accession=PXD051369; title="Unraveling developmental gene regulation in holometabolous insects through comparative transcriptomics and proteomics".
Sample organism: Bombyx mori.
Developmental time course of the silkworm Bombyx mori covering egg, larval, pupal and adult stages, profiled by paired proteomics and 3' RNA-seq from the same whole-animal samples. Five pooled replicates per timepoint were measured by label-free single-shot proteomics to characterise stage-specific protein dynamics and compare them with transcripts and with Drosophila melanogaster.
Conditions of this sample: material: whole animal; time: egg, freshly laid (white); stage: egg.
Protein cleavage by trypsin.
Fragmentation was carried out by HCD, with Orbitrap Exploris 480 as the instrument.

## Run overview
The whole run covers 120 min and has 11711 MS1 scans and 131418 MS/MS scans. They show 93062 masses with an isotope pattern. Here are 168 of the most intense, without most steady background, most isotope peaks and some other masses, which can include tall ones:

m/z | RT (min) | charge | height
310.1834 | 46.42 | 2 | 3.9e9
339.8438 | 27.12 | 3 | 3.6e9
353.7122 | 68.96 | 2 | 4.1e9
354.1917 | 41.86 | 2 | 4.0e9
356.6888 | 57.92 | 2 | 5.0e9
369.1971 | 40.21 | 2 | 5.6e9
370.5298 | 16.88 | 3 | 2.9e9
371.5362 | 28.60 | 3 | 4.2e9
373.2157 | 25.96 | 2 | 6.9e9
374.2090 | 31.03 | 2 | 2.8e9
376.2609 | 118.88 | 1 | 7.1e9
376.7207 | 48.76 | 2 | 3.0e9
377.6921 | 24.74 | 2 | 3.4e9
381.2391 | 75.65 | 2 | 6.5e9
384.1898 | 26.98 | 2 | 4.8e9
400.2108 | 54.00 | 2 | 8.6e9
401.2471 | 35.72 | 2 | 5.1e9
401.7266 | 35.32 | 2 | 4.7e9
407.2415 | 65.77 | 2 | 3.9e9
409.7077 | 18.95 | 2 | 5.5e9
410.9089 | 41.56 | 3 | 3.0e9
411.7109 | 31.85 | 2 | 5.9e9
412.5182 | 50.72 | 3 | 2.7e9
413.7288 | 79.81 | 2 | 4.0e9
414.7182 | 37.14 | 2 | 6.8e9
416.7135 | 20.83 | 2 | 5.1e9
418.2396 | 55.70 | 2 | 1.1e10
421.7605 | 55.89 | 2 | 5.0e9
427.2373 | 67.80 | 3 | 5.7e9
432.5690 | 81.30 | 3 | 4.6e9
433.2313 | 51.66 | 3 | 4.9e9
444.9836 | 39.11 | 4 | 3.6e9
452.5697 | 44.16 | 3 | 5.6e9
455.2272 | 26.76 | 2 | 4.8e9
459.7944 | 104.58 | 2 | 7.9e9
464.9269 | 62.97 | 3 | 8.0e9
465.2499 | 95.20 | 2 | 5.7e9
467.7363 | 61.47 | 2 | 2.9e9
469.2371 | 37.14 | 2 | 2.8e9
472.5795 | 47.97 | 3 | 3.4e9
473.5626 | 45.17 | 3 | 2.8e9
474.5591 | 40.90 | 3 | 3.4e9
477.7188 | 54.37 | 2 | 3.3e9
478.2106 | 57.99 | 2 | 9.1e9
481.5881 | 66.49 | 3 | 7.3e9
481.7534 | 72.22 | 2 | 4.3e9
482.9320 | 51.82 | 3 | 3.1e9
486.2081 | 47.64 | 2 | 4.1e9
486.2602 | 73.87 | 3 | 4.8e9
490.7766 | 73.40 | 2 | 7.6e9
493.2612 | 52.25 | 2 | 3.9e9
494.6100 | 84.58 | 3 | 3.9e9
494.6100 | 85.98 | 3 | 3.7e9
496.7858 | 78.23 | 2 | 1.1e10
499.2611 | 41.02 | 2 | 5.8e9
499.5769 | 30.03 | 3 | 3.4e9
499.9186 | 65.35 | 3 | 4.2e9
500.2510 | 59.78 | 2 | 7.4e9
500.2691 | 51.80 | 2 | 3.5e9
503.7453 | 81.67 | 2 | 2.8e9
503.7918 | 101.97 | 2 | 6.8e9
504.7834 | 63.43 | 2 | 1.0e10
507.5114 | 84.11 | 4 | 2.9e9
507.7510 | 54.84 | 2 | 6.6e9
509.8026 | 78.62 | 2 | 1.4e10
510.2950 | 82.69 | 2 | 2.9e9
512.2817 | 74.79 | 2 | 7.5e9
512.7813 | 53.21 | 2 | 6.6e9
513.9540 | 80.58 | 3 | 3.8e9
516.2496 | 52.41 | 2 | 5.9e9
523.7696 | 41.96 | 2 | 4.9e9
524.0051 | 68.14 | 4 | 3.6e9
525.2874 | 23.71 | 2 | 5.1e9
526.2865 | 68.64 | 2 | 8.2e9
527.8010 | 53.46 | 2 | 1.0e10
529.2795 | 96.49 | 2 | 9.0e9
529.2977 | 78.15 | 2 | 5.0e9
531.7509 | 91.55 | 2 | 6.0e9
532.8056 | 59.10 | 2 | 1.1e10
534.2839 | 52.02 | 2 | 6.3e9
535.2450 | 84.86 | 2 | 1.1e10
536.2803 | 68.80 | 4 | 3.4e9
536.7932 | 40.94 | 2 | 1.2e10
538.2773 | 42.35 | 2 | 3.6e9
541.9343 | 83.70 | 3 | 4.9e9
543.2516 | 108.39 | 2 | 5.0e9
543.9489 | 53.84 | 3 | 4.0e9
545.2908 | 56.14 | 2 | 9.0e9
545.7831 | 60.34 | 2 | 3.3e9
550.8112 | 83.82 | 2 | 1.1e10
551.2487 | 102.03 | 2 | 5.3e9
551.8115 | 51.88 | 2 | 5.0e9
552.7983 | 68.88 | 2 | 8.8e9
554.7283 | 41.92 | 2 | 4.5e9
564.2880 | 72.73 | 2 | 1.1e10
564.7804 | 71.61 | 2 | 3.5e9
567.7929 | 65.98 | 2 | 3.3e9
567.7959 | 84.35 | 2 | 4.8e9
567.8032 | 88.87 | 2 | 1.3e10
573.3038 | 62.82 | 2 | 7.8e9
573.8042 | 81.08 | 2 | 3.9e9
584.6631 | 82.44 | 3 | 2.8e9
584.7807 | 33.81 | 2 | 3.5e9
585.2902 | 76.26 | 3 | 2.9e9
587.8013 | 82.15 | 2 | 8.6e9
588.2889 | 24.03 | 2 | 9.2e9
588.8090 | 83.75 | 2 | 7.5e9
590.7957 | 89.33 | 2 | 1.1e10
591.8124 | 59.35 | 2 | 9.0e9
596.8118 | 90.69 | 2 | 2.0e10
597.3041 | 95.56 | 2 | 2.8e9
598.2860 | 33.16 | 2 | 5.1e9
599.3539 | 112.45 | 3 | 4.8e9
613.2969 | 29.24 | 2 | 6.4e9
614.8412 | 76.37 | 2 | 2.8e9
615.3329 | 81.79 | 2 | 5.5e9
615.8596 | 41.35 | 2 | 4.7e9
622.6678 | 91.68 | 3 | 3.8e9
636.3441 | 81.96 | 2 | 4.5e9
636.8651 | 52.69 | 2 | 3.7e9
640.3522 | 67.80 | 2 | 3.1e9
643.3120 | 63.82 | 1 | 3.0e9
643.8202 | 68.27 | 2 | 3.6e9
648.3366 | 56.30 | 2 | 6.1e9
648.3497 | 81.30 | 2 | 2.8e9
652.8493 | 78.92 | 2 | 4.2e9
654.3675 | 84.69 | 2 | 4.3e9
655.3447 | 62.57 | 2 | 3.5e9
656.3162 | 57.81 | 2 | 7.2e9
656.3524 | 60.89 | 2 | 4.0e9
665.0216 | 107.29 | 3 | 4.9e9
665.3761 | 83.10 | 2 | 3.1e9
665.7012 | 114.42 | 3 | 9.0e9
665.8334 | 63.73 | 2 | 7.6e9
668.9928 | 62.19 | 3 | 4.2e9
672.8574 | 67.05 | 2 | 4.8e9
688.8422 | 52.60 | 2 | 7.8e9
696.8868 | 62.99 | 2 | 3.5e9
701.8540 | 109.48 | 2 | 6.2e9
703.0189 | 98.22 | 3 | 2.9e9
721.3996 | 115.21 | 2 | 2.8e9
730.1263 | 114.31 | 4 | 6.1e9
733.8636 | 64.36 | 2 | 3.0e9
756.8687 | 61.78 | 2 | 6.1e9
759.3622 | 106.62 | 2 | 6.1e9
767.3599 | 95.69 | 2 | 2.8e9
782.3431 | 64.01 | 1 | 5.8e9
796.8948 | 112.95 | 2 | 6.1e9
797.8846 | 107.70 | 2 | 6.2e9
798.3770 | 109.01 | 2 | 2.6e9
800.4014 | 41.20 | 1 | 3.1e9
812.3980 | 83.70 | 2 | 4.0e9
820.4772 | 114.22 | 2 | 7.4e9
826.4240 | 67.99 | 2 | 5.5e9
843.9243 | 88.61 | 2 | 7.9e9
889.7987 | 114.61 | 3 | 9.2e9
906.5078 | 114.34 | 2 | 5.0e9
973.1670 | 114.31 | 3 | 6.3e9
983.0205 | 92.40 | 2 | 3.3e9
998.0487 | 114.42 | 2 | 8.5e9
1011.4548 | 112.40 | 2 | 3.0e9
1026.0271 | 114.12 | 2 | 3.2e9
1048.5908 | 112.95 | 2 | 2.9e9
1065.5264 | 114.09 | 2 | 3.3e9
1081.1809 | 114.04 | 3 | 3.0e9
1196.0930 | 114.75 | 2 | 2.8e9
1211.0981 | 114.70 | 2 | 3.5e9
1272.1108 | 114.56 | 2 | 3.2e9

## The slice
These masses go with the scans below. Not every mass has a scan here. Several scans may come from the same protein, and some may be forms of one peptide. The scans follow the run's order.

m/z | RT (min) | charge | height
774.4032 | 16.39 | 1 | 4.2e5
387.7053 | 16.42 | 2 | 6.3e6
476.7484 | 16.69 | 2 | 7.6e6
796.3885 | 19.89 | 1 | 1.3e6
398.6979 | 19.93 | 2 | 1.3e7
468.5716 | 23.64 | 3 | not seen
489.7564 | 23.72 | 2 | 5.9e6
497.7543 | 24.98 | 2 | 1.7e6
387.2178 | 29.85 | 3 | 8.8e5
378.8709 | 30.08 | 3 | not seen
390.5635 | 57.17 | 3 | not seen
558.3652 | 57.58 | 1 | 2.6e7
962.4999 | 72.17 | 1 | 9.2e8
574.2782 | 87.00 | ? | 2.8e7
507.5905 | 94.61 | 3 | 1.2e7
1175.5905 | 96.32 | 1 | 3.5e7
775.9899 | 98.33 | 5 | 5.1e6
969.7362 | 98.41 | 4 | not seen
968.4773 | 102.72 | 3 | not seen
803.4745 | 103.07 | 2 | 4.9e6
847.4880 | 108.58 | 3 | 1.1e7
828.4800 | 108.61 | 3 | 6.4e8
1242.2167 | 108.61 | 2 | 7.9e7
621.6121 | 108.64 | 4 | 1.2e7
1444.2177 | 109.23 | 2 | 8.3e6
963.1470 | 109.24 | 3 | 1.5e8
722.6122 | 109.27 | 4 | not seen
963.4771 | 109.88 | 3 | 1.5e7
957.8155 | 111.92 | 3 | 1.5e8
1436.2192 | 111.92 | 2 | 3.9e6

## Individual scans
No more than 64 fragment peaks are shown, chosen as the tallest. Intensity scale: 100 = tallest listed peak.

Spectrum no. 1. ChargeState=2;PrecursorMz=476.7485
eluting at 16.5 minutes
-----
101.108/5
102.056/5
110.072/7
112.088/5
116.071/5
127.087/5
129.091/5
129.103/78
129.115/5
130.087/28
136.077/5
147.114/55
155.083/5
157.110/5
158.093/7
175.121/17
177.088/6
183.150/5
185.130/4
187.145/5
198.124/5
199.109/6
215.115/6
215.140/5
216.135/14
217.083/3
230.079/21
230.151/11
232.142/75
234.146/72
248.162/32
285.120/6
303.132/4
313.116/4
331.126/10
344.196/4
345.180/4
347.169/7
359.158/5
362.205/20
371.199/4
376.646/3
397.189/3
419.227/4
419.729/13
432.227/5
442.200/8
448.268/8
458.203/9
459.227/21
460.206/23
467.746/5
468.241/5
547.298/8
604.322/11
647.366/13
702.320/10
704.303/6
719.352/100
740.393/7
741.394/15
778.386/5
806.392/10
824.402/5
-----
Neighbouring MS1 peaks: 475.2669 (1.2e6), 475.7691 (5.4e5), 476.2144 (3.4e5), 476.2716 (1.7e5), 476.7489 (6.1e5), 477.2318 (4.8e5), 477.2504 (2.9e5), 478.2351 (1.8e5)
Ions assigned: 147.11: y(1) | 234.15: y(2) | 547.30: b(5) | 604.32: b(6) | 719.35: b(7) | 806.39: b(8) | 129.10: y(1)-H2O | 130.09: y(1)-NH3 | 216.14: y(2)-H2O | 459.23: y(5)-H2O | 460.21: y(5)-NH3 | 778.39: y(8)-H2O | 702.32: b(7)-NH3 | 129.12: a(1) | 467.75: parent-H2O^2+ | 468.24: parent-NH3^2+ | 331.13: internal AGDS | 101.11: immonium K | 112.09: immonium R-NH3 | 136.08: immonium Y
Call: RGYVAGDSK (strong)
From: Elongation factor 1-alpha (P29520)

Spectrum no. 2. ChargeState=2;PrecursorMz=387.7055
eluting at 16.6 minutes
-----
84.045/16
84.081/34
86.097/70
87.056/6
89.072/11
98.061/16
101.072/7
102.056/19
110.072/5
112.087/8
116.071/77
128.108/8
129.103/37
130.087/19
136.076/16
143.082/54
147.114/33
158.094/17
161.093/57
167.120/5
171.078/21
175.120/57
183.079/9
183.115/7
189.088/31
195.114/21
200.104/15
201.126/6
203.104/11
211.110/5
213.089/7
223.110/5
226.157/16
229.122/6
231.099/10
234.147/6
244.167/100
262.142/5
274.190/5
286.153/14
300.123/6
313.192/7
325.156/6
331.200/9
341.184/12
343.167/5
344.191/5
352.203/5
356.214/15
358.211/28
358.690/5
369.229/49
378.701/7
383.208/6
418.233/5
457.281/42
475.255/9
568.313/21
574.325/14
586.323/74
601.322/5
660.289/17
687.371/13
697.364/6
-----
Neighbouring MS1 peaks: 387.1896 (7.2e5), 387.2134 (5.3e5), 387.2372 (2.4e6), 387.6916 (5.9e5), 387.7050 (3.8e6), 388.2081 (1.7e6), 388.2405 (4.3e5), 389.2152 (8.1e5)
Ions assigned: 147.11: y(1) | 244.17: y(2) | 358.21: y(3) | 457.28: y(4) | 586.32: y(5) | 687.37: y(6) | 344.19: y(6)^2+ | 189.09: b(2) | 129.10: y(1)-H2O | 130.09: y(1)-NH3 | 226.16: y(2)-H2O | 341.18: y(3)-NH3 | 568.31: y(5)-H2O | 171.08: b(2)-H2O | 300.12: b(3)-H2O | 161.09: a(2) | 378.70: parent-H2O^2+ | 84.05: immonium E-H2O | 84.08: immonium K-NH3 | 87.06: immonium N | 102.06: immonium E
Call: STEVNPK (very strong)
From: Elongation factor 1-alpha (P29520)

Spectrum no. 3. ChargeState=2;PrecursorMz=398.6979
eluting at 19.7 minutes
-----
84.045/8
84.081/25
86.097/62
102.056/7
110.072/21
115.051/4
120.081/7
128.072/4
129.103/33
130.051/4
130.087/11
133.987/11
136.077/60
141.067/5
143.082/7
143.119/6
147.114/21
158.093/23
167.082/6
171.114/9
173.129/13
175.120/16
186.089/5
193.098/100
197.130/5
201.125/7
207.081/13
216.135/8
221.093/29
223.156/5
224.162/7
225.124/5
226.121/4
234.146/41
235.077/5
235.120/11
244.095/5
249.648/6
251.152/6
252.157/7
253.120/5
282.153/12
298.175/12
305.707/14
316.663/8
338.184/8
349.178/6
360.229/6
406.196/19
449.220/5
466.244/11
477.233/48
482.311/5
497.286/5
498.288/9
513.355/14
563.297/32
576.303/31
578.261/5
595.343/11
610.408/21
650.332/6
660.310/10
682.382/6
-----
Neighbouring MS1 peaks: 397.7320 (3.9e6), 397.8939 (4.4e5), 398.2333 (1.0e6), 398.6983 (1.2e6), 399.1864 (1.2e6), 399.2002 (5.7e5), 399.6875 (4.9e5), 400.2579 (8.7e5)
Ions assigned: 147.11: y(1) | 234.15: y(2) | 349.18: y(3) | 406.20: y(4) | 477.23: y(5) | 576.30: y(6) | 221.09: b(2) | 129.10: y(1)-H2O | 130.09: y(1)-NH3 | 216.14: y(2)-H2O | 193.10: a(2) | 244.10: internal AGD | 84.08: immonium K-NH3 | 136.08: immonium Y
Call: GYVAGDSK (very strong)
From: Elongation factor 1-alpha (P29520)

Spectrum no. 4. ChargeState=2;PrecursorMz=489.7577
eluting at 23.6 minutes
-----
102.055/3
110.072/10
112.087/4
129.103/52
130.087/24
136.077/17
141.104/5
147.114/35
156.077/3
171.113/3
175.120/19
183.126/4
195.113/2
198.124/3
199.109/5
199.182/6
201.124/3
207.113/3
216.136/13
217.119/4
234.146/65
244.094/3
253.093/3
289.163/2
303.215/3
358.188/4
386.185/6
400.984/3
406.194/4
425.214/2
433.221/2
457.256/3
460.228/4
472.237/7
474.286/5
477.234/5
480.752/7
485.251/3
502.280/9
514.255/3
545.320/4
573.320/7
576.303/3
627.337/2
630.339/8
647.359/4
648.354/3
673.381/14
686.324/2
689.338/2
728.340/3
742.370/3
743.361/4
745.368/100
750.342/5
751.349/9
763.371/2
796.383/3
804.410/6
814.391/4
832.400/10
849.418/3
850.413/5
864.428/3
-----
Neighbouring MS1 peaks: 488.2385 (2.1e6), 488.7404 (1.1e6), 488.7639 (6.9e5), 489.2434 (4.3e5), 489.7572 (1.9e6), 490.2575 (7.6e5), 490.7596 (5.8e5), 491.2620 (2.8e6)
Against scan 1, this peptide measures about 26.02 Da heavier. Recurring here: scan 1's y(1) and y(2). Moved by the same mass: scan 1's b(5) to 573.32, b(6) to 630.34, b(7) to 745.37, b(8) to 832.40.
Ions assigned: 147.11: y(1) | 234.15: y(2) | 406.19: y(4) | 477.23: y(5) | 576.30: y(6) | 796.38: y(8) | 183.13: b(1) | 502.28: b(4) | 573.32: b(5) | 630.34: b(6) | 745.37: b(7) | 832.40: b(8) | 129.10: y(1)-H2O | 130.09: y(1)-NH3 | 216.14: y(2)-H2O | 217.12: y(2)-NH3 | 386.19: b(3)-NH3 | 485.25: b(4)-NH3 | 728.34: b(7)-NH3 | 814.39: b(8)-H2O | 474.29: a(4) | 545.32: a(5) | 804.41: a(8) | 480.75: parent-H2O^2+ | 171.11: internal VA | 244.09: internal AGD | 112.09: immonium R-NH3 | 136.08: immonium Y
Call: [Delta:H(2)C(2)]-RGYVAGDSK (strong)
From: Elongation factor 1-alpha (P29520)

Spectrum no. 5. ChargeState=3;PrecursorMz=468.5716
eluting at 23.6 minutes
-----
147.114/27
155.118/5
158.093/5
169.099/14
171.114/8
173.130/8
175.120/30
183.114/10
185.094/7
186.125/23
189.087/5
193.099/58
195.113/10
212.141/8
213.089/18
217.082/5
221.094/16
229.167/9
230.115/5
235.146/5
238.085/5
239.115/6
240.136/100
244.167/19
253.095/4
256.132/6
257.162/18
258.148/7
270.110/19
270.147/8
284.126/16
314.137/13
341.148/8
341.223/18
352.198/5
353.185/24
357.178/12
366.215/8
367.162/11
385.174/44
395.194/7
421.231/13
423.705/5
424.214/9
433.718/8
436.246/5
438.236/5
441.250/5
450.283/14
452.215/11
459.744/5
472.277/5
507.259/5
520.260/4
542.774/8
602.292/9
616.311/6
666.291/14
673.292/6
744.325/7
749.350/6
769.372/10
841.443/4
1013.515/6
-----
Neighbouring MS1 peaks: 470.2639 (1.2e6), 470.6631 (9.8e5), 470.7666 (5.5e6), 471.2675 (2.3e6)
Relative to scan 3, this peptide measures about 607.31 Da heavier. Recurring here: scan 3's b(2) and y(1). Moved by the same mass: scan 3's y(2) to 841.44 (y(7) here), y(4) to 1013.52 (y(9) here).
Ions assigned: 147.11: y(1) | 244.17: y(2) | 341.22: y(3) | 171.11: y(3)^2+ | 841.44: y(7) | 421.23: y(7)^2+ | 1013.52: y(9) | 507.26: y(9)^2+ | 542.77: y(10)^2+ | 221.09: b(2) | 438.24: y(4)-NH3 | 193.10: a(2)
Call: GYVAGDSK[Carbamidomethyl]NNPPK (moderate)
From: Elongation factor 1-alpha (P29520), if the peptide is right

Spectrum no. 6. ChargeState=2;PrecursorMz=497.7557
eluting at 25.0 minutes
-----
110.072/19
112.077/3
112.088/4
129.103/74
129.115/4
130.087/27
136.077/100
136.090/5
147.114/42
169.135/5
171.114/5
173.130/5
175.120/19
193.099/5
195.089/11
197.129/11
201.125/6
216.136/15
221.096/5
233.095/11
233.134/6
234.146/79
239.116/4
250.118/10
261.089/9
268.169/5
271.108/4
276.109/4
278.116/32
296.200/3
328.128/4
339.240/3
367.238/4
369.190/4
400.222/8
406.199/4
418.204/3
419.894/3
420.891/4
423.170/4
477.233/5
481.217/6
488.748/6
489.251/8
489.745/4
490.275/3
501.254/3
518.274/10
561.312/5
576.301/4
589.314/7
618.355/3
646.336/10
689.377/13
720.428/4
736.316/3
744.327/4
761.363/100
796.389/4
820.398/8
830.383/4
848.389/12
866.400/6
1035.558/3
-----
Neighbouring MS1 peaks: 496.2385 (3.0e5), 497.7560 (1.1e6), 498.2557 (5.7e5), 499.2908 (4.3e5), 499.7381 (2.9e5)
Relative to scan 1, this peptide measures about 42.01 Da heavier. The peaks in common include scan 1's y(1) and y(2). Moved by the same mass: scan 1's b(5) to 589.31, b(6) to 646.34, b(7) to 761.36, b(8) to 848.39.
Ions assigned: 147.11: y(1) | 234.15: y(2) | 406.20: y(4) | 477.23: y(5) | 576.30: y(6) | 796.39: y(8) | 518.27: b(4) | 589.31: b(5) | 646.34: b(6) | 761.36: b(7) | 848.39: b(8) | 129.10: y(1)-H2O | 130.09: y(1)-NH3 | 216.14: y(2)-H2O | 195.09: y(4)-NH3^2+ | 239.12: b(2)-NH3 | 501.25: b(4)-NH3 | 830.38: b(8)-H2O | 820.40: a(8) | 488.75: parent-H2O^2+ | 171.11: internal VA | 193.10: internal GY-CO | 221.10: internal GY | 112.09: immonium R-NH3 | 129.12: immonium R | 136.08: immonium Y
Call: [Acetyl]-RGYVAGDSK (strong)
From: Elongation factor 1-alpha (P29520)

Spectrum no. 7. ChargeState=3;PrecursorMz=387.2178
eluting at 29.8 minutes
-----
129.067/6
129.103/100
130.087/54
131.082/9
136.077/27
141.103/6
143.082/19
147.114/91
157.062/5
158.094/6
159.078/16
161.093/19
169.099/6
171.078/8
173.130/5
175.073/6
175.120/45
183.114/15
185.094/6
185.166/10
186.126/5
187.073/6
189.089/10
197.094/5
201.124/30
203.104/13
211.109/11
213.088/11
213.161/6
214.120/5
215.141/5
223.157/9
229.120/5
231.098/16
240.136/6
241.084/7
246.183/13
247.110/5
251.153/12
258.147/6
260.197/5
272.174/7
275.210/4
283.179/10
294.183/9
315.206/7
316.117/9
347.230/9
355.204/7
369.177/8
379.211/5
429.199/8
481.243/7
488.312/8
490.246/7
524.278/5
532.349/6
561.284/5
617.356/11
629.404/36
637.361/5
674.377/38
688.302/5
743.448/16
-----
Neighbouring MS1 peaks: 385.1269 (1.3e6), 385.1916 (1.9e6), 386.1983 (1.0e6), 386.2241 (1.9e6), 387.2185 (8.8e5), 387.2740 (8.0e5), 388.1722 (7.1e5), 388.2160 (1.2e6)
Against scan 2, this peptide measures about 385.24 Da heavier. Shared peaks include that scan's b(2) and y(1). Moved by the same mass: scan 2's y(2) to 629.40 (y(5) here), y(3) to 743.45 (y(6) here).
Ions assigned: 147.11: y(1) | 260.20: y(2) | 347.23: y(3) | 532.35: y(4) | 629.40: y(5) | 315.21: y(5)^2+ | 743.45: y(6) | 189.09: b(2) | 129.10: y(1)-H2O | 130.09: y(1)-NH3 | 171.08: b(2)-H2O | 161.09: a(2)
Call: STEVNPK[Carbamidomethyl]SIK (strong)
From: Elongation factor 1-alpha (P29520)

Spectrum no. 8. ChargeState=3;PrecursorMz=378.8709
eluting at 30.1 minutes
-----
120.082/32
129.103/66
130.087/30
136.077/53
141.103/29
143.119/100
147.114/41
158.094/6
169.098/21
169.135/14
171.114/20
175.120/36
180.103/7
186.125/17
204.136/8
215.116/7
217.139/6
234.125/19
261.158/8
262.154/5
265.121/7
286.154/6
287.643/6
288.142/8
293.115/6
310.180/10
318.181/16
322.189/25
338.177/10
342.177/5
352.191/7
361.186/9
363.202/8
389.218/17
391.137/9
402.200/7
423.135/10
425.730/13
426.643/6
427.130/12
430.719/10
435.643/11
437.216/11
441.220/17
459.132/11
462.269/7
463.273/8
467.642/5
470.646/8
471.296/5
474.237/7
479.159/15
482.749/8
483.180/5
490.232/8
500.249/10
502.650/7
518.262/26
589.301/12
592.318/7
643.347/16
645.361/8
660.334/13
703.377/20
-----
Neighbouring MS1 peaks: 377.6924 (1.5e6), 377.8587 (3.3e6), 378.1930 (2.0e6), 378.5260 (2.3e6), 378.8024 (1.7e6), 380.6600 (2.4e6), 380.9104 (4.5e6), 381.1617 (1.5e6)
Ions assigned: 147.11: y(1) | 204.14: y(2) | 261.16: y(3) | 318.18: y(4) | 389.22: y(5) | 518.26: y(6) | 703.38: y(7) | 352.19: y(7)^2+ | 425.73: y(8)^2+ | 482.75: y(9)^2+ | 171.11: b(2) | 129.10: y(1)-H2O | 130.09: y(1)-NH3 | 186.13: y(2)-H2O | 500.25: y(6)-H2O | 474.24: y(9)-NH3^2+ | 143.12: a(2) | 120.08: immonium F
Call: AVNFK[Carbamidomethyl]EAGGGK (moderate)
From: Elongation factor 1-alpha (P29520), if the peptide is right

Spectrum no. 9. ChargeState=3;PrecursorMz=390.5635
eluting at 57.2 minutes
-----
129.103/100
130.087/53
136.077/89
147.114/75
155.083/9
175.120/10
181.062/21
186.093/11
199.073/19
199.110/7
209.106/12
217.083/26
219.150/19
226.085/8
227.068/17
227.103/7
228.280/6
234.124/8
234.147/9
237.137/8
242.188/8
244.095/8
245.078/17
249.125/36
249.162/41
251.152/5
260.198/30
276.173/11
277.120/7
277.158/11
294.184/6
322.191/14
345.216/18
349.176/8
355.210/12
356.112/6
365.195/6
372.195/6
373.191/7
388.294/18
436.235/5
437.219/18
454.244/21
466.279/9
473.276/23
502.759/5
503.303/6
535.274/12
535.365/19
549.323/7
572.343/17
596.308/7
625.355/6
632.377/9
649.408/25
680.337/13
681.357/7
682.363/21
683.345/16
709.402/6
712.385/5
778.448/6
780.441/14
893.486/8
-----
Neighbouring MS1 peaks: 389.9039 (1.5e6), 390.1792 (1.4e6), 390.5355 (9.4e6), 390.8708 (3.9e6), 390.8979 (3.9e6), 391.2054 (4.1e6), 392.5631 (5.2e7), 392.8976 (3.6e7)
Ions assigned: 147.11: y(1) | 345.22: y(3) | 473.28: y(5) | 237.14: y(5)^2+ | 572.34: y(6) | 709.40: y(7) | 355.21: y(7)^2+ | 780.44: y(8) | 277.16: b(2) | 129.10: y(1)-H2O | 130.09: y(1)-NH3 | 249.16: a(2) | 322.19: internal LAH | 365.20: internal AHVG | 136.08: immonium Y
Call: LYLAHVGAPTK (very strong)
From: DFDF domain-containing protein (A0A8R1WHA7)

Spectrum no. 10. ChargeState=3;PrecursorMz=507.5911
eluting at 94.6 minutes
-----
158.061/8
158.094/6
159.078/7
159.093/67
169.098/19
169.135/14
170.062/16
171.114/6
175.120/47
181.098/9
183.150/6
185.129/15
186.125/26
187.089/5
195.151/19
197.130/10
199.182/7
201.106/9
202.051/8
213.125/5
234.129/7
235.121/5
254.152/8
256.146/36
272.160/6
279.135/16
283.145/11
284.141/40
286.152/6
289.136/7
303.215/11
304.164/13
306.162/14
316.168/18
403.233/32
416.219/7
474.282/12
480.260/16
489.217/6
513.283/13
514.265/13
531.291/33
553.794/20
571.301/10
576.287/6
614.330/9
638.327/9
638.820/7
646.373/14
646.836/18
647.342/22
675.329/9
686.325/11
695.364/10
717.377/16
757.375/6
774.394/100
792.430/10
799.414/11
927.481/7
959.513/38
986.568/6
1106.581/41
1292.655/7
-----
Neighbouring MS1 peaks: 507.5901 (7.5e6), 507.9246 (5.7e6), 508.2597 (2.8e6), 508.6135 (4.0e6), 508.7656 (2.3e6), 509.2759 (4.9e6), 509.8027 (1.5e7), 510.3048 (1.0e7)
Ions assigned: 175.12: y(1) | 304.16: y(2) | 403.23: y(3) | 531.29: y(4) | 717.38: y(5) | 774.39: y(6) | 959.51: y(7) | 480.26: y(7)^2+ | 1106.58: y(8) | 553.79: y(8)^2+ | 1292.66: y(9) | 646.84: y(9)^2+ | 695.36: y(10)^2+ | 158.09: y(1)-NH3 | 286.15: y(2)-H2O | 513.28: y(4)-H2O | 514.27: y(4)-NH3 | 757.38: y(6)-NH3 | 638.33: y(9)-NH3^2+ | 201.11: a(2) | 256.15: internal PW-CO | 284.14: internal PW | 159.09: immonium W | 647.34: y(9)^2+ isotope
Call: MPWFK[Carbamidomethyl]GWQVER (strong)
From: Elongation factor 1-alpha (P29520)

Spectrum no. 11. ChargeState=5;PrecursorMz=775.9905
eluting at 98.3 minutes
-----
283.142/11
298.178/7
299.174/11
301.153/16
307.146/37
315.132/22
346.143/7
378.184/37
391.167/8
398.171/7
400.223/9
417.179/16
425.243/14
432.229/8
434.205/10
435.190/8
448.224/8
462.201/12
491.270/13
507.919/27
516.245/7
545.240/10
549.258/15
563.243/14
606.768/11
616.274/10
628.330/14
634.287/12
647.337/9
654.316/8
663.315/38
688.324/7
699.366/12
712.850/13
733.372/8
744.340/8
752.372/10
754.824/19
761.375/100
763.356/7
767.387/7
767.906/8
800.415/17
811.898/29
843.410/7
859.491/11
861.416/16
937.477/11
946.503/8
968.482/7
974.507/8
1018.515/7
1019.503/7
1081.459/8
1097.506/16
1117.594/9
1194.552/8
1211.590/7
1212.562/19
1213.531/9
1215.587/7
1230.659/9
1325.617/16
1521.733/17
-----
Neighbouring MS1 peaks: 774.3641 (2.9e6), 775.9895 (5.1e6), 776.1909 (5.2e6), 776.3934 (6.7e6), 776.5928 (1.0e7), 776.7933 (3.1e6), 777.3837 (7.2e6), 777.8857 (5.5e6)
Ions assigned: 307.15: y(2) | 378.18: y(3) | 491.27: y(4) | 628.33: y(5) | 699.37: y(6) | 800.42: y(7) | 937.48: y(8) | 1097.51: y(9) | 549.26: y(9)^2+ | 606.77: y(10)^2+ | 1325.62: y(11) | 663.32: y(11)^2+ | 712.85: y(12)^2+ | 1521.73: y(13) | 761.38: y(13)^2+ | 507.92: y(13)^3+ | 811.90: y(14)^2+ | 315.13: b(4) | 462.20: b(5) | 563.24: b(6) | 634.29: b(7) | 861.42: b(9) | 974.51: b(10) | 767.91: b(15)^2+ | 654.32: y(11)-H2O^2+ | 752.37: y(13)-H2O^2+ | 1211.59: y(22)-NH3^2+ | 545.24: b(6)-H2O | 616.27: b(7)-H2O | 744.34: b(8)-H2O | 843.41: b(9)-H2O | 434.21: a(5) | 946.50: a(10) | 283.14: internal PGQ | 298.18: internal TPV | 299.17: internal AQV | 301.15: internal TAQ | 400.22: internal TAQV | 425.24: internal PVLD | 435.19: internal ADFT | 448.22: internal FTAQ
Call: GAADFTAQVIVLNHPGQISNGYTPVLDC[Carbamidomethyl]HTAHIAC[Carbamidomethyl]K (very strong)
From: Elongation factor 1-alpha (P29520)

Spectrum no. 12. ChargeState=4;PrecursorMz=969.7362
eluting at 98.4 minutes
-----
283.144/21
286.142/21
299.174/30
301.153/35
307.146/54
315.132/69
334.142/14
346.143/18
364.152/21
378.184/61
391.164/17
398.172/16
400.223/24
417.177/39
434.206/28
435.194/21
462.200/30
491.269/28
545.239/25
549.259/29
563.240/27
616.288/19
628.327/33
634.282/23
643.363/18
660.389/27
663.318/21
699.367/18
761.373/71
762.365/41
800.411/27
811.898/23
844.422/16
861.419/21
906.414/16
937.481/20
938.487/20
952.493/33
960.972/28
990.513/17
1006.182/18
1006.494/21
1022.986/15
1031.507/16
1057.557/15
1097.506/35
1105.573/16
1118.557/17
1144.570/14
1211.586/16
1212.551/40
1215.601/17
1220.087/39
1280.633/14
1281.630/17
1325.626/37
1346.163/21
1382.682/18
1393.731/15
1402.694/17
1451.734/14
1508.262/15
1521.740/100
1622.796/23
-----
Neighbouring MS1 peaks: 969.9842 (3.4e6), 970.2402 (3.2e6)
Same neutral mass as scan 11, in a different charge state and at about the same time. Shared peaks include that scan's y(8), y(9), y(9)^2+, y(11), y(11)^2+, y(13), y(13)^2+ and y(14)^2+.
Ions assigned: 307.15: y(2) | 378.18: y(3) | 491.27: y(4) | 628.33: y(5) | 699.37: y(6) | 800.41: y(7) | 937.48: y(8) | 1097.51: y(9) | 549.26: y(9)^2+ | 1212.55: y(10) | 1325.63: y(11) | 663.32: y(11)^2+ | 1521.74: y(13) | 761.37: y(13)^2+ | 1622.80: y(14) | 811.90: y(14)^2+ | 762.37: y(20)^3+ | 1220.09: y(22)^2+ | 1451.73: y(26)^2+ | 1508.26: y(27)^2+ | 315.13: b(4) | 462.20: b(5) | 563.24: b(6) | 634.28: b(7) | 861.42: b(9) | 1211.59: y(22)-NH3^2+ | 545.24: b(6)-H2O | 616.29: b(7)-H2O | 1118.56: b(22)-H2O^2+ | 434.21: a(5) | 283.14: internal PGQ | 299.17: internal AQV | 301.15: internal TAQ | 334.14: internal ADF | 346.14: internal DFT-H2O | 364.15: internal DFT | 400.22: internal TAQV | 435.19: internal ADFT | 938.49: y(8) isotope
Call: GAADFTAQVIVLNHPGQISNGYTPVLDC[Carbamidomethyl]HTAHIAC[Carbamidomethyl]K (very strong)
From: Elongation factor 1-alpha (P29520)

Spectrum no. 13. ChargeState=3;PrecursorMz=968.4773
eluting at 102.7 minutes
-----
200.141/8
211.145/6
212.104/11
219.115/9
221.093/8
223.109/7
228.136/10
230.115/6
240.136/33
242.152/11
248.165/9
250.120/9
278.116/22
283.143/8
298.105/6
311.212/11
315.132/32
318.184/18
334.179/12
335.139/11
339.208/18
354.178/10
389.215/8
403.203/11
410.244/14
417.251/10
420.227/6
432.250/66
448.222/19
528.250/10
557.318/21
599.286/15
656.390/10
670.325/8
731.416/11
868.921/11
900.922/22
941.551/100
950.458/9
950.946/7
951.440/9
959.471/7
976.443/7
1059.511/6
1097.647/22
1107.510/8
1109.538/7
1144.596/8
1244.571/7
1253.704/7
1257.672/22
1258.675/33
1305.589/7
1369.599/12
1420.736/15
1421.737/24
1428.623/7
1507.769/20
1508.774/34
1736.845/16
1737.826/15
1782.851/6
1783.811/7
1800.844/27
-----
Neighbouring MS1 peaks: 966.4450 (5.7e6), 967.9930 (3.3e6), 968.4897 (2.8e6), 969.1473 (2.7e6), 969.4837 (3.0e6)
Ions assigned: 248.17: y(2) | 432.25: y(4) | 1107.51: y(10) | 1244.57: y(11) | 1800.84: y(16) | 900.92: y(16)^2+ | 950.46: y(17)^2+ | 1059.51: y(19)^2+ | 334.18: b(3) | 448.22: b(4) | 1428.62: y(12)-H2O | 1736.85: y(16)-CH4SO | 1783.81: y(16)-NH3 | 868.92: y(16)-CH4SO^2+ | 528.25: b(5)-NH3 | 599.29: b(6)-NH3 | 670.33: b(7)-NH3 | 420.23: a(4) | 240.14: internal PAA | 242.15: internal AAV | 283.14: internal NPA | 318.18: internal VAF | 335.14: internal GYN | 339.21: internal PAAV | 354.18: internal NPAA | 410.24: internal PAAVA | 417.25: internal VAFV | 557.32: internal PAAVAF
Call: IGYNPAAVAFVPISGW[Oxidation]HGDNM[Oxidation]LEPSTK (very weak) or IGYNPAAVAFVP[Oxidation]ISGWHGDNM[Oxidation]LEPSTK (very weak)
From: Elongation factor 1-alpha (P29520), if the peptide is right

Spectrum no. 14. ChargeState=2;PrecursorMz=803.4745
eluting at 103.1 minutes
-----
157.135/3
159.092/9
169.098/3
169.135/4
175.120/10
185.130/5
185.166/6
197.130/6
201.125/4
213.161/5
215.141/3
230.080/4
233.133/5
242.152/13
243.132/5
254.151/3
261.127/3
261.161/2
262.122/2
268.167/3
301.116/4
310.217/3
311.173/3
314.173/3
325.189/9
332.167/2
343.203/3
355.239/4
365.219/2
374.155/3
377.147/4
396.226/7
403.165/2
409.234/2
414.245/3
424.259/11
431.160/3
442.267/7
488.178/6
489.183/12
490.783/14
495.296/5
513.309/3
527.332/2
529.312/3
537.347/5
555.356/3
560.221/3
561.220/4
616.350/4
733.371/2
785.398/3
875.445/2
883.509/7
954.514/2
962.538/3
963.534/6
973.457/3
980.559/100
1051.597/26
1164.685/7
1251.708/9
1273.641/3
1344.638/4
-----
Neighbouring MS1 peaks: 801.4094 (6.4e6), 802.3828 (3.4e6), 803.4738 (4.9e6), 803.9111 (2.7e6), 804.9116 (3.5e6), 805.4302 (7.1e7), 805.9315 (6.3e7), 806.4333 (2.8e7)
Ions assigned: 175.12: y(1) | 529.31: y(5) | 616.35: y(6) | 883.51: y(9) | 980.56: y(10) | 490.78: y(10)^2+ | 1051.60: y(11) | 1164.69: y(12) | 1251.71: y(13) | 242.15: b(3) | 355.24: b(4) | 442.27: b(5) | 555.36: b(6) | 414.25: y(4)-H2O | 962.54: y(10)-H2O | 963.53: y(10)-NH3 | 424.26: b(5)-H2O | 537.35: b(6)-H2O | 157.14: internal LA-CO | 169.10: internal AP | 185.13: internal LA | 185.17: internal VL-CO | 201.13: internal LS | 213.16: internal VL | 268.17: internal PAV | 365.22: internal PPAV
Call: AAVLSLAPPAVSPSLGR (very strong)
From: DFDF domain-containing protein (A0A8R1WHA7)

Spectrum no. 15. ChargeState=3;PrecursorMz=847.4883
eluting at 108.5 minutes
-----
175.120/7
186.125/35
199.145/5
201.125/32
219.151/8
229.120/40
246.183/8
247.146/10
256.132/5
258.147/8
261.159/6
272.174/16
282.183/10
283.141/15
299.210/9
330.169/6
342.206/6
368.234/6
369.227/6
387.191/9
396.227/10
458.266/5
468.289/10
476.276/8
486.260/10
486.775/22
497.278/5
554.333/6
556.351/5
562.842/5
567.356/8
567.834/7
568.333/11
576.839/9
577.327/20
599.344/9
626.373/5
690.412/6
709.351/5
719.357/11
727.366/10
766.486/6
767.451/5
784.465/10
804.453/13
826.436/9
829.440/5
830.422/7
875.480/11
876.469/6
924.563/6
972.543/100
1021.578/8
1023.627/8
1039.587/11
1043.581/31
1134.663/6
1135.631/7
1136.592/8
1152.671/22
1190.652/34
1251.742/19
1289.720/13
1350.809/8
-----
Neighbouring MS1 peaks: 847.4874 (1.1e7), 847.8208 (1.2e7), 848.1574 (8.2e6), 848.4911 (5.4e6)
Ions assigned: 246.18: y(2) | 476.28: y(4) | 577.33: y(5) | 690.41: y(6) | 804.45: y(7) | 972.54: y(9) | 486.78: y(9)^2+ | 1043.58: y(10) | 1190.65: y(11) | 1289.72: y(12) | 229.12: b(2) | 330.17: b(3) | 387.19: b(4) | 486.26: b(5) | 599.34: b(6) | 784.47: b(7) | 1039.59: b(10) | 1152.67: b(11) | 576.84: b(11)^2+ | 1251.74: b(12) | 626.37: b(12)^2+ | 1350.81: b(13) | 458.27: y(4)-H2O | 1021.58: b(10)-H2O | 1134.66: b(11)-H2O | 567.83: b(11)-H2O^2+ | 201.13: a(2) | 199.15: internal VV | 219.15: internal VF-CO | 247.15: internal VF | 256.13: internal PGT | 258.15: internal TGV | 283.14: internal PAN | 299.21: internal LK[Carbamidomethyl] | 396.23: internal PANI | 497.28: internal PANIT | 567.36: internal PGTIVV
Call: VETGVLK[Carbamidomethyl]PGTIVVFAPANITTEVK (strong)
From: Elongation factor 1-alpha (P29520)

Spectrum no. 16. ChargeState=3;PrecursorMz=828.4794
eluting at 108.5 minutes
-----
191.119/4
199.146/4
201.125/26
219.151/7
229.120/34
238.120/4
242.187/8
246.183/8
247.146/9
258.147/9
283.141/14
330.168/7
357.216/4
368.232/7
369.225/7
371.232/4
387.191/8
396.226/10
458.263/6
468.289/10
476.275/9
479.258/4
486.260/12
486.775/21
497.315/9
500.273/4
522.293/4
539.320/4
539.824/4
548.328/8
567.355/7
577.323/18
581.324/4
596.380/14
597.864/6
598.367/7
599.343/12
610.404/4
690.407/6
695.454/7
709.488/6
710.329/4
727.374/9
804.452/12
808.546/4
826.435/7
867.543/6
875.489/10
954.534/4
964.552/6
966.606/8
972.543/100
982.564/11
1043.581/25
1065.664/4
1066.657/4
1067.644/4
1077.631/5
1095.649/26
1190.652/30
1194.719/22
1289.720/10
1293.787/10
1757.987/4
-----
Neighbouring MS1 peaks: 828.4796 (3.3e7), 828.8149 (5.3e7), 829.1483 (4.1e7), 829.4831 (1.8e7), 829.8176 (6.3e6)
Compared with scan 15, the neutral mass is about 57.03 Da lighter. Recurring here: that scan's y(5), y(6), y(7), y(9), y(9)^2+, y(10), y(11) and y(12). Moved by the same mass, divided by the ion's charge: that scan's b(10) to 982.56, b(11) to 1095.65, b(11)^2+ to 548.33, b(12) to 1194.72, b(12)^2+ to 597.86.
Ions assigned: 246.18: y(2) | 476.28: y(4) | 577.32: y(5) | 690.41: y(6) | 804.45: y(7) | 875.49: y(8) | 972.54: y(9) | 486.78: y(9)^2+ | 1043.58: y(10) | 522.29: y(10)^2+ | 1190.65: y(11) | 1289.72: y(12) | 1077.63: y(21)^2+ | 229.12: b(2) | 330.17: b(3) | 387.19: b(4) | 486.26: b(5) | 599.34: b(6) | 982.56: b(10) | 1095.65: b(11) | 548.33: b(11)^2+ | 1194.72: b(12) | 597.86: b(12)^2+ | 1293.79: b(13) | 357.22: y(3)-H2O | 458.26: y(4)-H2O | 954.53: y(9)-H2O | 964.55: b(10)-H2O | 539.32: b(11)-H2O^2+ | 201.13: a(2) | 199.15: internal VV | 219.15: internal VF-CO | 242.19: internal LK | 247.15: internal VF | 258.15: internal TGV | 283.14: internal PAN | 371.23: internal TGVL | 396.23: internal PANI | 468.29: internal PGTIV | 567.36: internal PGTIVV | 539.82: b(11)-H2O^2+ isotope | 598.37: b(12)^2+ isotope
Call: VETGVLKPGTIVVFAPANITTEVK (very strong)
From: Elongation factor 1-alpha (P29520)

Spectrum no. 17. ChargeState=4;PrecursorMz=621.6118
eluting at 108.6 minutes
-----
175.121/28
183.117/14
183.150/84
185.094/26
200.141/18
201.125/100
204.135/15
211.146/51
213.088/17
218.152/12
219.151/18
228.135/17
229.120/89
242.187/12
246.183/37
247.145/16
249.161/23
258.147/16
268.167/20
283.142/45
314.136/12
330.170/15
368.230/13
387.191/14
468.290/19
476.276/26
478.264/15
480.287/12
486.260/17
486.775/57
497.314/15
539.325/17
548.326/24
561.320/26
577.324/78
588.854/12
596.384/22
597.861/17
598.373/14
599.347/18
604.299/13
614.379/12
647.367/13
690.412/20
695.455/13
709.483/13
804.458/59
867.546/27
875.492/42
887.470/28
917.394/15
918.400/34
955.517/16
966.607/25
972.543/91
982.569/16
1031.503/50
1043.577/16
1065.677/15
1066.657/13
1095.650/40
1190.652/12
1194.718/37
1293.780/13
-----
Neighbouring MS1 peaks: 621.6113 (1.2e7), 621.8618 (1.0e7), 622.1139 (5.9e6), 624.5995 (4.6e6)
Same neutral mass as scan 16, at another charge and at about the same time. Shared peaks include that scan's y(5), y(6), y(7), y(8), y(9), y(9)^2+, y(10) and y(11).
Ions assigned: 246.18: y(2) | 476.28: y(4) | 577.32: y(5) | 690.41: y(6) | 804.46: y(7) | 875.49: y(8) | 972.54: y(9) | 486.78: y(9)^2+ | 1043.58: y(10) | 1190.65: y(11) | 229.12: b(2) | 330.17: b(3) | 387.19: b(4) | 486.26: b(5) | 599.35: b(6) | 982.57: b(10) | 1095.65: b(11) | 548.33: b(11)^2+ | 1194.72: b(12) | 597.86: b(12)^2+ | 1293.78: b(13) | 955.52: y(9)-NH3 | 478.26: y(9)-NH3^2+ | 539.33: b(11)-H2O^2+ | 588.85: b(12)-H2O^2+ | 201.13: a(2) | 200.14: internal NI-CO | 219.15: internal VF-CO | 228.14: internal NI | 242.19: internal LK | 247.15: internal VF | 258.15: internal TGV | 283.14: internal PAN
Call: VETGVLKPGTIVVFAPANITTEVK (very strong)
From: Elongation factor 1-alpha (P29520)

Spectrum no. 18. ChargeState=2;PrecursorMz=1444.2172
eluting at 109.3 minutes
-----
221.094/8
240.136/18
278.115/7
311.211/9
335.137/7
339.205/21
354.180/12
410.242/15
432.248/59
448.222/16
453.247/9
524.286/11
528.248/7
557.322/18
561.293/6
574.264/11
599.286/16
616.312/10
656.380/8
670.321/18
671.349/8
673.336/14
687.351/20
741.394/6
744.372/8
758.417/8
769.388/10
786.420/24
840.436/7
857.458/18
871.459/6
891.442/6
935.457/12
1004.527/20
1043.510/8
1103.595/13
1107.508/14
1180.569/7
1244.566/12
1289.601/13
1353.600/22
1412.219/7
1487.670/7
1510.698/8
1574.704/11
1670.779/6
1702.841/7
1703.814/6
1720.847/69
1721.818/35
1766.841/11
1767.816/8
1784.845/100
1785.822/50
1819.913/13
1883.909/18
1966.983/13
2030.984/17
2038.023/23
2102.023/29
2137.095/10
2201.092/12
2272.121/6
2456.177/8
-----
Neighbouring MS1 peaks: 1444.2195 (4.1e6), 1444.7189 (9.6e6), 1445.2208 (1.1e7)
Ions assigned: 432.25: y(4) | 561.29: y(5) | 935.46: y(8) | 1107.51: y(10) | 1244.57: y(11) | 1487.67: y(13) | 1574.70: y(14) | 1784.85: y(16) | 1883.91: y(17) | 2030.98: y(18) | 2102.02: y(19) | 2201.09: y(20) | 2272.12: y(21) | 448.22: b(4) | 616.31: b(6) | 687.35: b(7) | 786.42: b(8) | 857.46: b(9) | 1004.53: b(10) | 1103.60: b(11) | 2456.18: b(23) | 871.46: y(8)-CH4SO | 1043.51: y(10)-CH4SO | 1180.57: y(11)-CH4SO | 1510.70: y(14)-CH4SO | 1720.85: y(16)-CH4SO | 1766.84: y(16)-H2O | 1767.82: y(16)-NH3 | 1819.91: y(17)-CH4SO | 1966.98: y(18)-CH4SO | 2038.02: y(19)-CH4SO | 2137.10: y(20)-CH4SO | 528.25: b(5)-NH3 | 599.29: b(6)-NH3 | 670.32: b(7)-NH3 | 769.39: b(8)-NH3 | 840.44: b(9)-NH3 | 1412.22: parent-CH4SO^2+ | 221.09: internal GY | 240.14: internal PAA | 278.12: internal YN | 335.14: internal GYN | 339.21: internal PAAV | 354.18: internal NPAA | 410.24: internal PAAVA
Call: IGYNPAAVAFVPISGWHGDNM[Oxidation]LEPSTK (very strong)
From: Elongation factor 1-alpha (P29520)

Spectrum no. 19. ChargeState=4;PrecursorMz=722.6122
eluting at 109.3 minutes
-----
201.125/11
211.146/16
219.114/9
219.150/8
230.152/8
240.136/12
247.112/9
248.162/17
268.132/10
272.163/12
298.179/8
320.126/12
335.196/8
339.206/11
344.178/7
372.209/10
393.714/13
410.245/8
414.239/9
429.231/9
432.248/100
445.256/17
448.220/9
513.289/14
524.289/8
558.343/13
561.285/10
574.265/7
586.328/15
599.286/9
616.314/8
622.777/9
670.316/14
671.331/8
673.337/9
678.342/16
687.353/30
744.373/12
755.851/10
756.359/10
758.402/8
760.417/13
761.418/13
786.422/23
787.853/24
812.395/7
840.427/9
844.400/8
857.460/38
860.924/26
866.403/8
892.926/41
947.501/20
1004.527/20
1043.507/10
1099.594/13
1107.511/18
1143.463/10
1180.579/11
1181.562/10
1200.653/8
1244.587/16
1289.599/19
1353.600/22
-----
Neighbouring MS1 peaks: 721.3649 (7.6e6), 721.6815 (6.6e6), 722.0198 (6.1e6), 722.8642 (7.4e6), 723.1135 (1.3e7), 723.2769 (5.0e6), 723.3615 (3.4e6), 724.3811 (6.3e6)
The same neutral mass as scan 18, in a different charge state and at about the same time. The peaks in common include that scan's b(4), b(6), b(7), b(8), b(9), b(10), y(4) and y(10).
Ions assigned: 248.16: y(2) | 335.20: y(3) | 432.25: y(4) | 1107.51: y(10) | 787.85: y(14)^2+ | 844.40: y(15)^2+ | 892.93: y(16)^2+ | 448.22: b(4) | 616.31: b(6) | 687.35: b(7) | 786.42: b(8) | 857.46: b(9) | 1004.53: b(10) | 1200.65: b(12) | 230.15: y(2)-H2O | 414.24: y(4)-H2O | 1043.51: y(10)-CH4SO | 755.85: y(14)-CH4SO^2+ | 812.40: y(15)-CH4SO^2+ | 860.92: y(16)-CH4SO^2+ | 599.29: b(6)-NH3 | 840.43: b(9)-NH3 | 201.13: internal IS | 211.15: internal PI | 219.11: internal AF | 240.14: internal PAA | 298.18: internal PIS | 339.21: internal PAAV | 410.25: internal PAAVA | 678.34: internal PISGWH | 756.36: y(14)-CH4SO^2+ isotope
Call: IGYNPAAVAFVPISGWHGDNM[Oxidation]LEPSTK (very strong)
From: Elongation factor 1-alpha (P29520)

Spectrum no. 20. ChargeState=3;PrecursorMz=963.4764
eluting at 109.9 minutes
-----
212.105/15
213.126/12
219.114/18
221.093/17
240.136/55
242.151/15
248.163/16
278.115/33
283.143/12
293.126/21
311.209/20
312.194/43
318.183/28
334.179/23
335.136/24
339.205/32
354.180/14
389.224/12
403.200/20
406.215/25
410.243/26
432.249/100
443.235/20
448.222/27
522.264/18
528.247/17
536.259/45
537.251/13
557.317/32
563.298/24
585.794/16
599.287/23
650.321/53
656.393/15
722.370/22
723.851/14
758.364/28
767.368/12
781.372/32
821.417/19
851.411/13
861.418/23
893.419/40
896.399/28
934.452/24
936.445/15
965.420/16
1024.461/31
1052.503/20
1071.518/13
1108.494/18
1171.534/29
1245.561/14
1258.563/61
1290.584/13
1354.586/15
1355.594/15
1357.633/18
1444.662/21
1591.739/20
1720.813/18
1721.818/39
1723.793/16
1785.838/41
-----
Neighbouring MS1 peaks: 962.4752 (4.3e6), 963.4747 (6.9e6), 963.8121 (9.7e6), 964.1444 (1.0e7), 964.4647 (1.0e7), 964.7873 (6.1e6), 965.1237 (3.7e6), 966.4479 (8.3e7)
Relative to scan 18, this peptide measures about 0.99 Da heavier. Shared peaks include scan 18's b(4) and y(4). Shifted by that mass: that scan's y(8) to 936.45, y(10) to 1108.49, y(11) to 1245.56, y(16) to 1785.84.
Ions assigned: 248.16: y(2) | 432.25: y(4) | 821.42: y(7) | 936.45: y(8) | 1108.49: y(10) | 1245.56: y(11) | 1785.84: y(16) | 893.42: y(16)^2+ | 334.18: b(3) | 448.22: b(4) | 861.42: y(16)-CH4SO^2+ | 528.25: b(5)-NH3 | 599.29: b(6)-NH3 | 240.14: internal PAA | 242.15: internal AAV | 283.14: internal NPA | 318.18: internal VAF | 335.14: internal GYN | 339.21: internal PAAV | 354.18: internal NPAA | 389.22: internal AVAF | 410.24: internal PAAVA | 557.32: internal PAAVAF
Call: IGYNPAAVAFVPISGWHGDN[Deamidated]M[Oxidation]LEPSTK (strong)
From: Elongation factor 1-alpha (P29520)

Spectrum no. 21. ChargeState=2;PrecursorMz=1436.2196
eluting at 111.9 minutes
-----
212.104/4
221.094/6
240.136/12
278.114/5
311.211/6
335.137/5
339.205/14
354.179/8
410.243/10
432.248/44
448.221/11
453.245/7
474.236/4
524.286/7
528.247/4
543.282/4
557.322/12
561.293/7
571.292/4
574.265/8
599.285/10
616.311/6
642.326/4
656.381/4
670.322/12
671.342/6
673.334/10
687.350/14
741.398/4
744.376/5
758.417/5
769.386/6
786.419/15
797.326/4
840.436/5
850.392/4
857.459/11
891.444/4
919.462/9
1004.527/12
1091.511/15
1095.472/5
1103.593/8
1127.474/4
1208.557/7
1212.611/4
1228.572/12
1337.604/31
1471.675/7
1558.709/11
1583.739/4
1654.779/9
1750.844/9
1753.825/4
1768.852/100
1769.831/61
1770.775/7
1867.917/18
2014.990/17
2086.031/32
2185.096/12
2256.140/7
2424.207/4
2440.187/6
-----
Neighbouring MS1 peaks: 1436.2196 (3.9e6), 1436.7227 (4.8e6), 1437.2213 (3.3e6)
Against scan 19, the neutral mass is about 16.00 Da lighter. Shared peaks include that scan's b(4), b(6), b(7), b(8), b(9), b(10) and y(4). Shifted by that mass: that scan's y(10) to 1091.51.
Ions assigned: 432.25: y(4) | 561.29: y(5) | 919.46: y(8) | 1091.51: y(10) | 1228.57: y(11) | 1471.68: y(13) | 1558.71: y(14) | 1768.85: y(16) | 1867.92: y(17) | 2014.99: y(18) | 2086.03: y(19) | 2185.10: y(20) | 2256.14: y(21) | 2424.21: y(23) | 1212.61: y(23)^2+ | 448.22: b(4) | 616.31: b(6) | 687.35: b(7) | 786.42: b(8) | 857.46: b(9) | 1004.53: b(10) | 1103.59: b(11) | 2440.19: b(23) | 543.28: y(5)-H2O | 1654.78: y(15)-NH3 | 1750.84: y(16)-H2O | 528.25: b(5)-NH3 | 599.29: b(6)-NH3 | 670.32: b(7)-NH3 | 769.39: b(8)-NH3 | 840.44: b(9)-NH3 | 212.10: internal NP | 221.09: internal GY | 240.14: internal PAA | 278.11: internal YN | 335.14: internal GYN | 339.21: internal PAAV | 354.18: internal NPAA | 410.24: internal PAAVA
Call: IGYNPAAVAFVPISGWHGDNMLEPSTK (very strong)
From: Elongation factor 1-alpha (P29520)

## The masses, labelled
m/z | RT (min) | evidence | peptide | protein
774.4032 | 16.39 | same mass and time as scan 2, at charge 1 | STEVNPK | Elongation factor 1-alpha (P29520)
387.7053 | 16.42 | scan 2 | STEVNPK | Elongation factor 1-alpha (P29520)
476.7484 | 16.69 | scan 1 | RGYVAGDSK | Elongation factor 1-alpha (P29520)
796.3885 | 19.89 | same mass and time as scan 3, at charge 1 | GYVAGDSK | Elongation factor 1-alpha (P29520)
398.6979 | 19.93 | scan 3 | GYVAGDSK | Elongation factor 1-alpha (P29520)
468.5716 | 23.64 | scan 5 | GYVAGDSK[Carbamidomethyl]NNPPK (uncertain) | Elongation factor 1-alpha (P29520), if the peptide is right
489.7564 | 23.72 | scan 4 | [Delta:H(2)C(2)]-RGYVAGDSK | Elongation factor 1-alpha (P29520)
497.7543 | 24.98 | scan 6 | [Acetyl]-RGYVAGDSK | Elongation factor 1-alpha (P29520)
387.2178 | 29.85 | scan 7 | STEVNPK[Carbamidomethyl]SIK | Elongation factor 1-alpha (P29520)
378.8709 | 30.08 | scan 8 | AVNFK[Carbamidomethyl]EAGGGK (uncertain) | Elongation factor 1-alpha (P29520), if the peptide is right
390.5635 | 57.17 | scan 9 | LYLAHVGAPTK | DFDF domain-containing protein (A0A8R1WHA7)
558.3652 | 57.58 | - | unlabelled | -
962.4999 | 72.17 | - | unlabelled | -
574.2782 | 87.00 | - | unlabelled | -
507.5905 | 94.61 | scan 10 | MPWFK[Carbamidomethyl]GWQVER | Elongation factor 1-alpha (P29520)
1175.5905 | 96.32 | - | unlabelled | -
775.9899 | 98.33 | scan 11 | GAADFTAQVIVLNHPGQISNGYTPVLDC[Carbamidomethyl]HTAHIAC[Carbamidomethyl]K | Elongation factor 1-alpha (P29520)
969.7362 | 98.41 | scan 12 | GAADFTAQVIVLNHPGQISNGYTPVLDC[Carbamidomethyl]HTAHIAC[Carbamidomethyl]K | Elongation factor 1-alpha (P29520)
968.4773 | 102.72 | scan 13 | IGYNPAAVAFVPISGW[Oxidation]HGDNM[Oxidation]LEPSTK (only a guess) | Elongation factor 1-alpha (P29520), if the peptide is right
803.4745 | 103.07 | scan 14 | AAVLSLAPPAVSPSLGR | DFDF domain-containing protein (A0A8R1WHA7)
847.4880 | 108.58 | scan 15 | VETGVLK[Carbamidomethyl]PGTIVVFAPANITTEVK | Elongation factor 1-alpha (P29520)
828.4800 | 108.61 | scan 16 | VETGVLKPGTIVVFAPANITTEVK | Elongation factor 1-alpha (P29520)
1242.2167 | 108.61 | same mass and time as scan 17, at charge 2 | VETGVLKPGTIVVFAPANITTEVK | Elongation factor 1-alpha (P29520)
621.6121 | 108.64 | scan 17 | VETGVLKPGTIVVFAPANITTEVK | Elongation factor 1-alpha (P29520)
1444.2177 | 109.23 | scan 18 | IGYNPAAVAFVPISGWHGDNM[Oxidation]LEPSTK | Elongation factor 1-alpha (P29520)
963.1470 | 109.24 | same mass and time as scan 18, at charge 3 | IGYNPAAVAFVPISGWHGDNM[Oxidation]LEPSTK | Elongation factor 1-alpha (P29520)
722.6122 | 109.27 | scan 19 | IGYNPAAVAFVPISGWHGDNM[Oxidation]LEPSTK | Elongation factor 1-alpha (P29520)
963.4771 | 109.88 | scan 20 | IGYNPAAVAFVPISGWHGDN[Deamidated]M[Oxidation]LEPSTK | Elongation factor 1-alpha (P29520)
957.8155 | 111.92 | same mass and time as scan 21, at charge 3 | IGYNPAAVAFVPISGWHGDNMLEPSTK | Elongation factor 1-alpha (P29520)
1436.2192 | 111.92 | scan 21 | IGYNPAAVAFVPISGWHGDNMLEPSTK | Elongation factor 1-alpha (P29520)

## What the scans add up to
- Scans 1, 2, 3, 4, 6, 7, 10, 11, 12, 15, 16, 17, 18, 19, 20 and 21: 8 peptides of Elongation factor 1-alpha (P29520). These scans cover residues 181-218, 267-290, 322-330, 336-371 and 386-395 of its 463 residues. Scans 5, 8 and 13 may belong here too.
- Scans 9 and 14: 2 peptides of DFDF domain-containing protein (A0A8R1WHA7). These scans cover residues 427-454 of its 480 residues.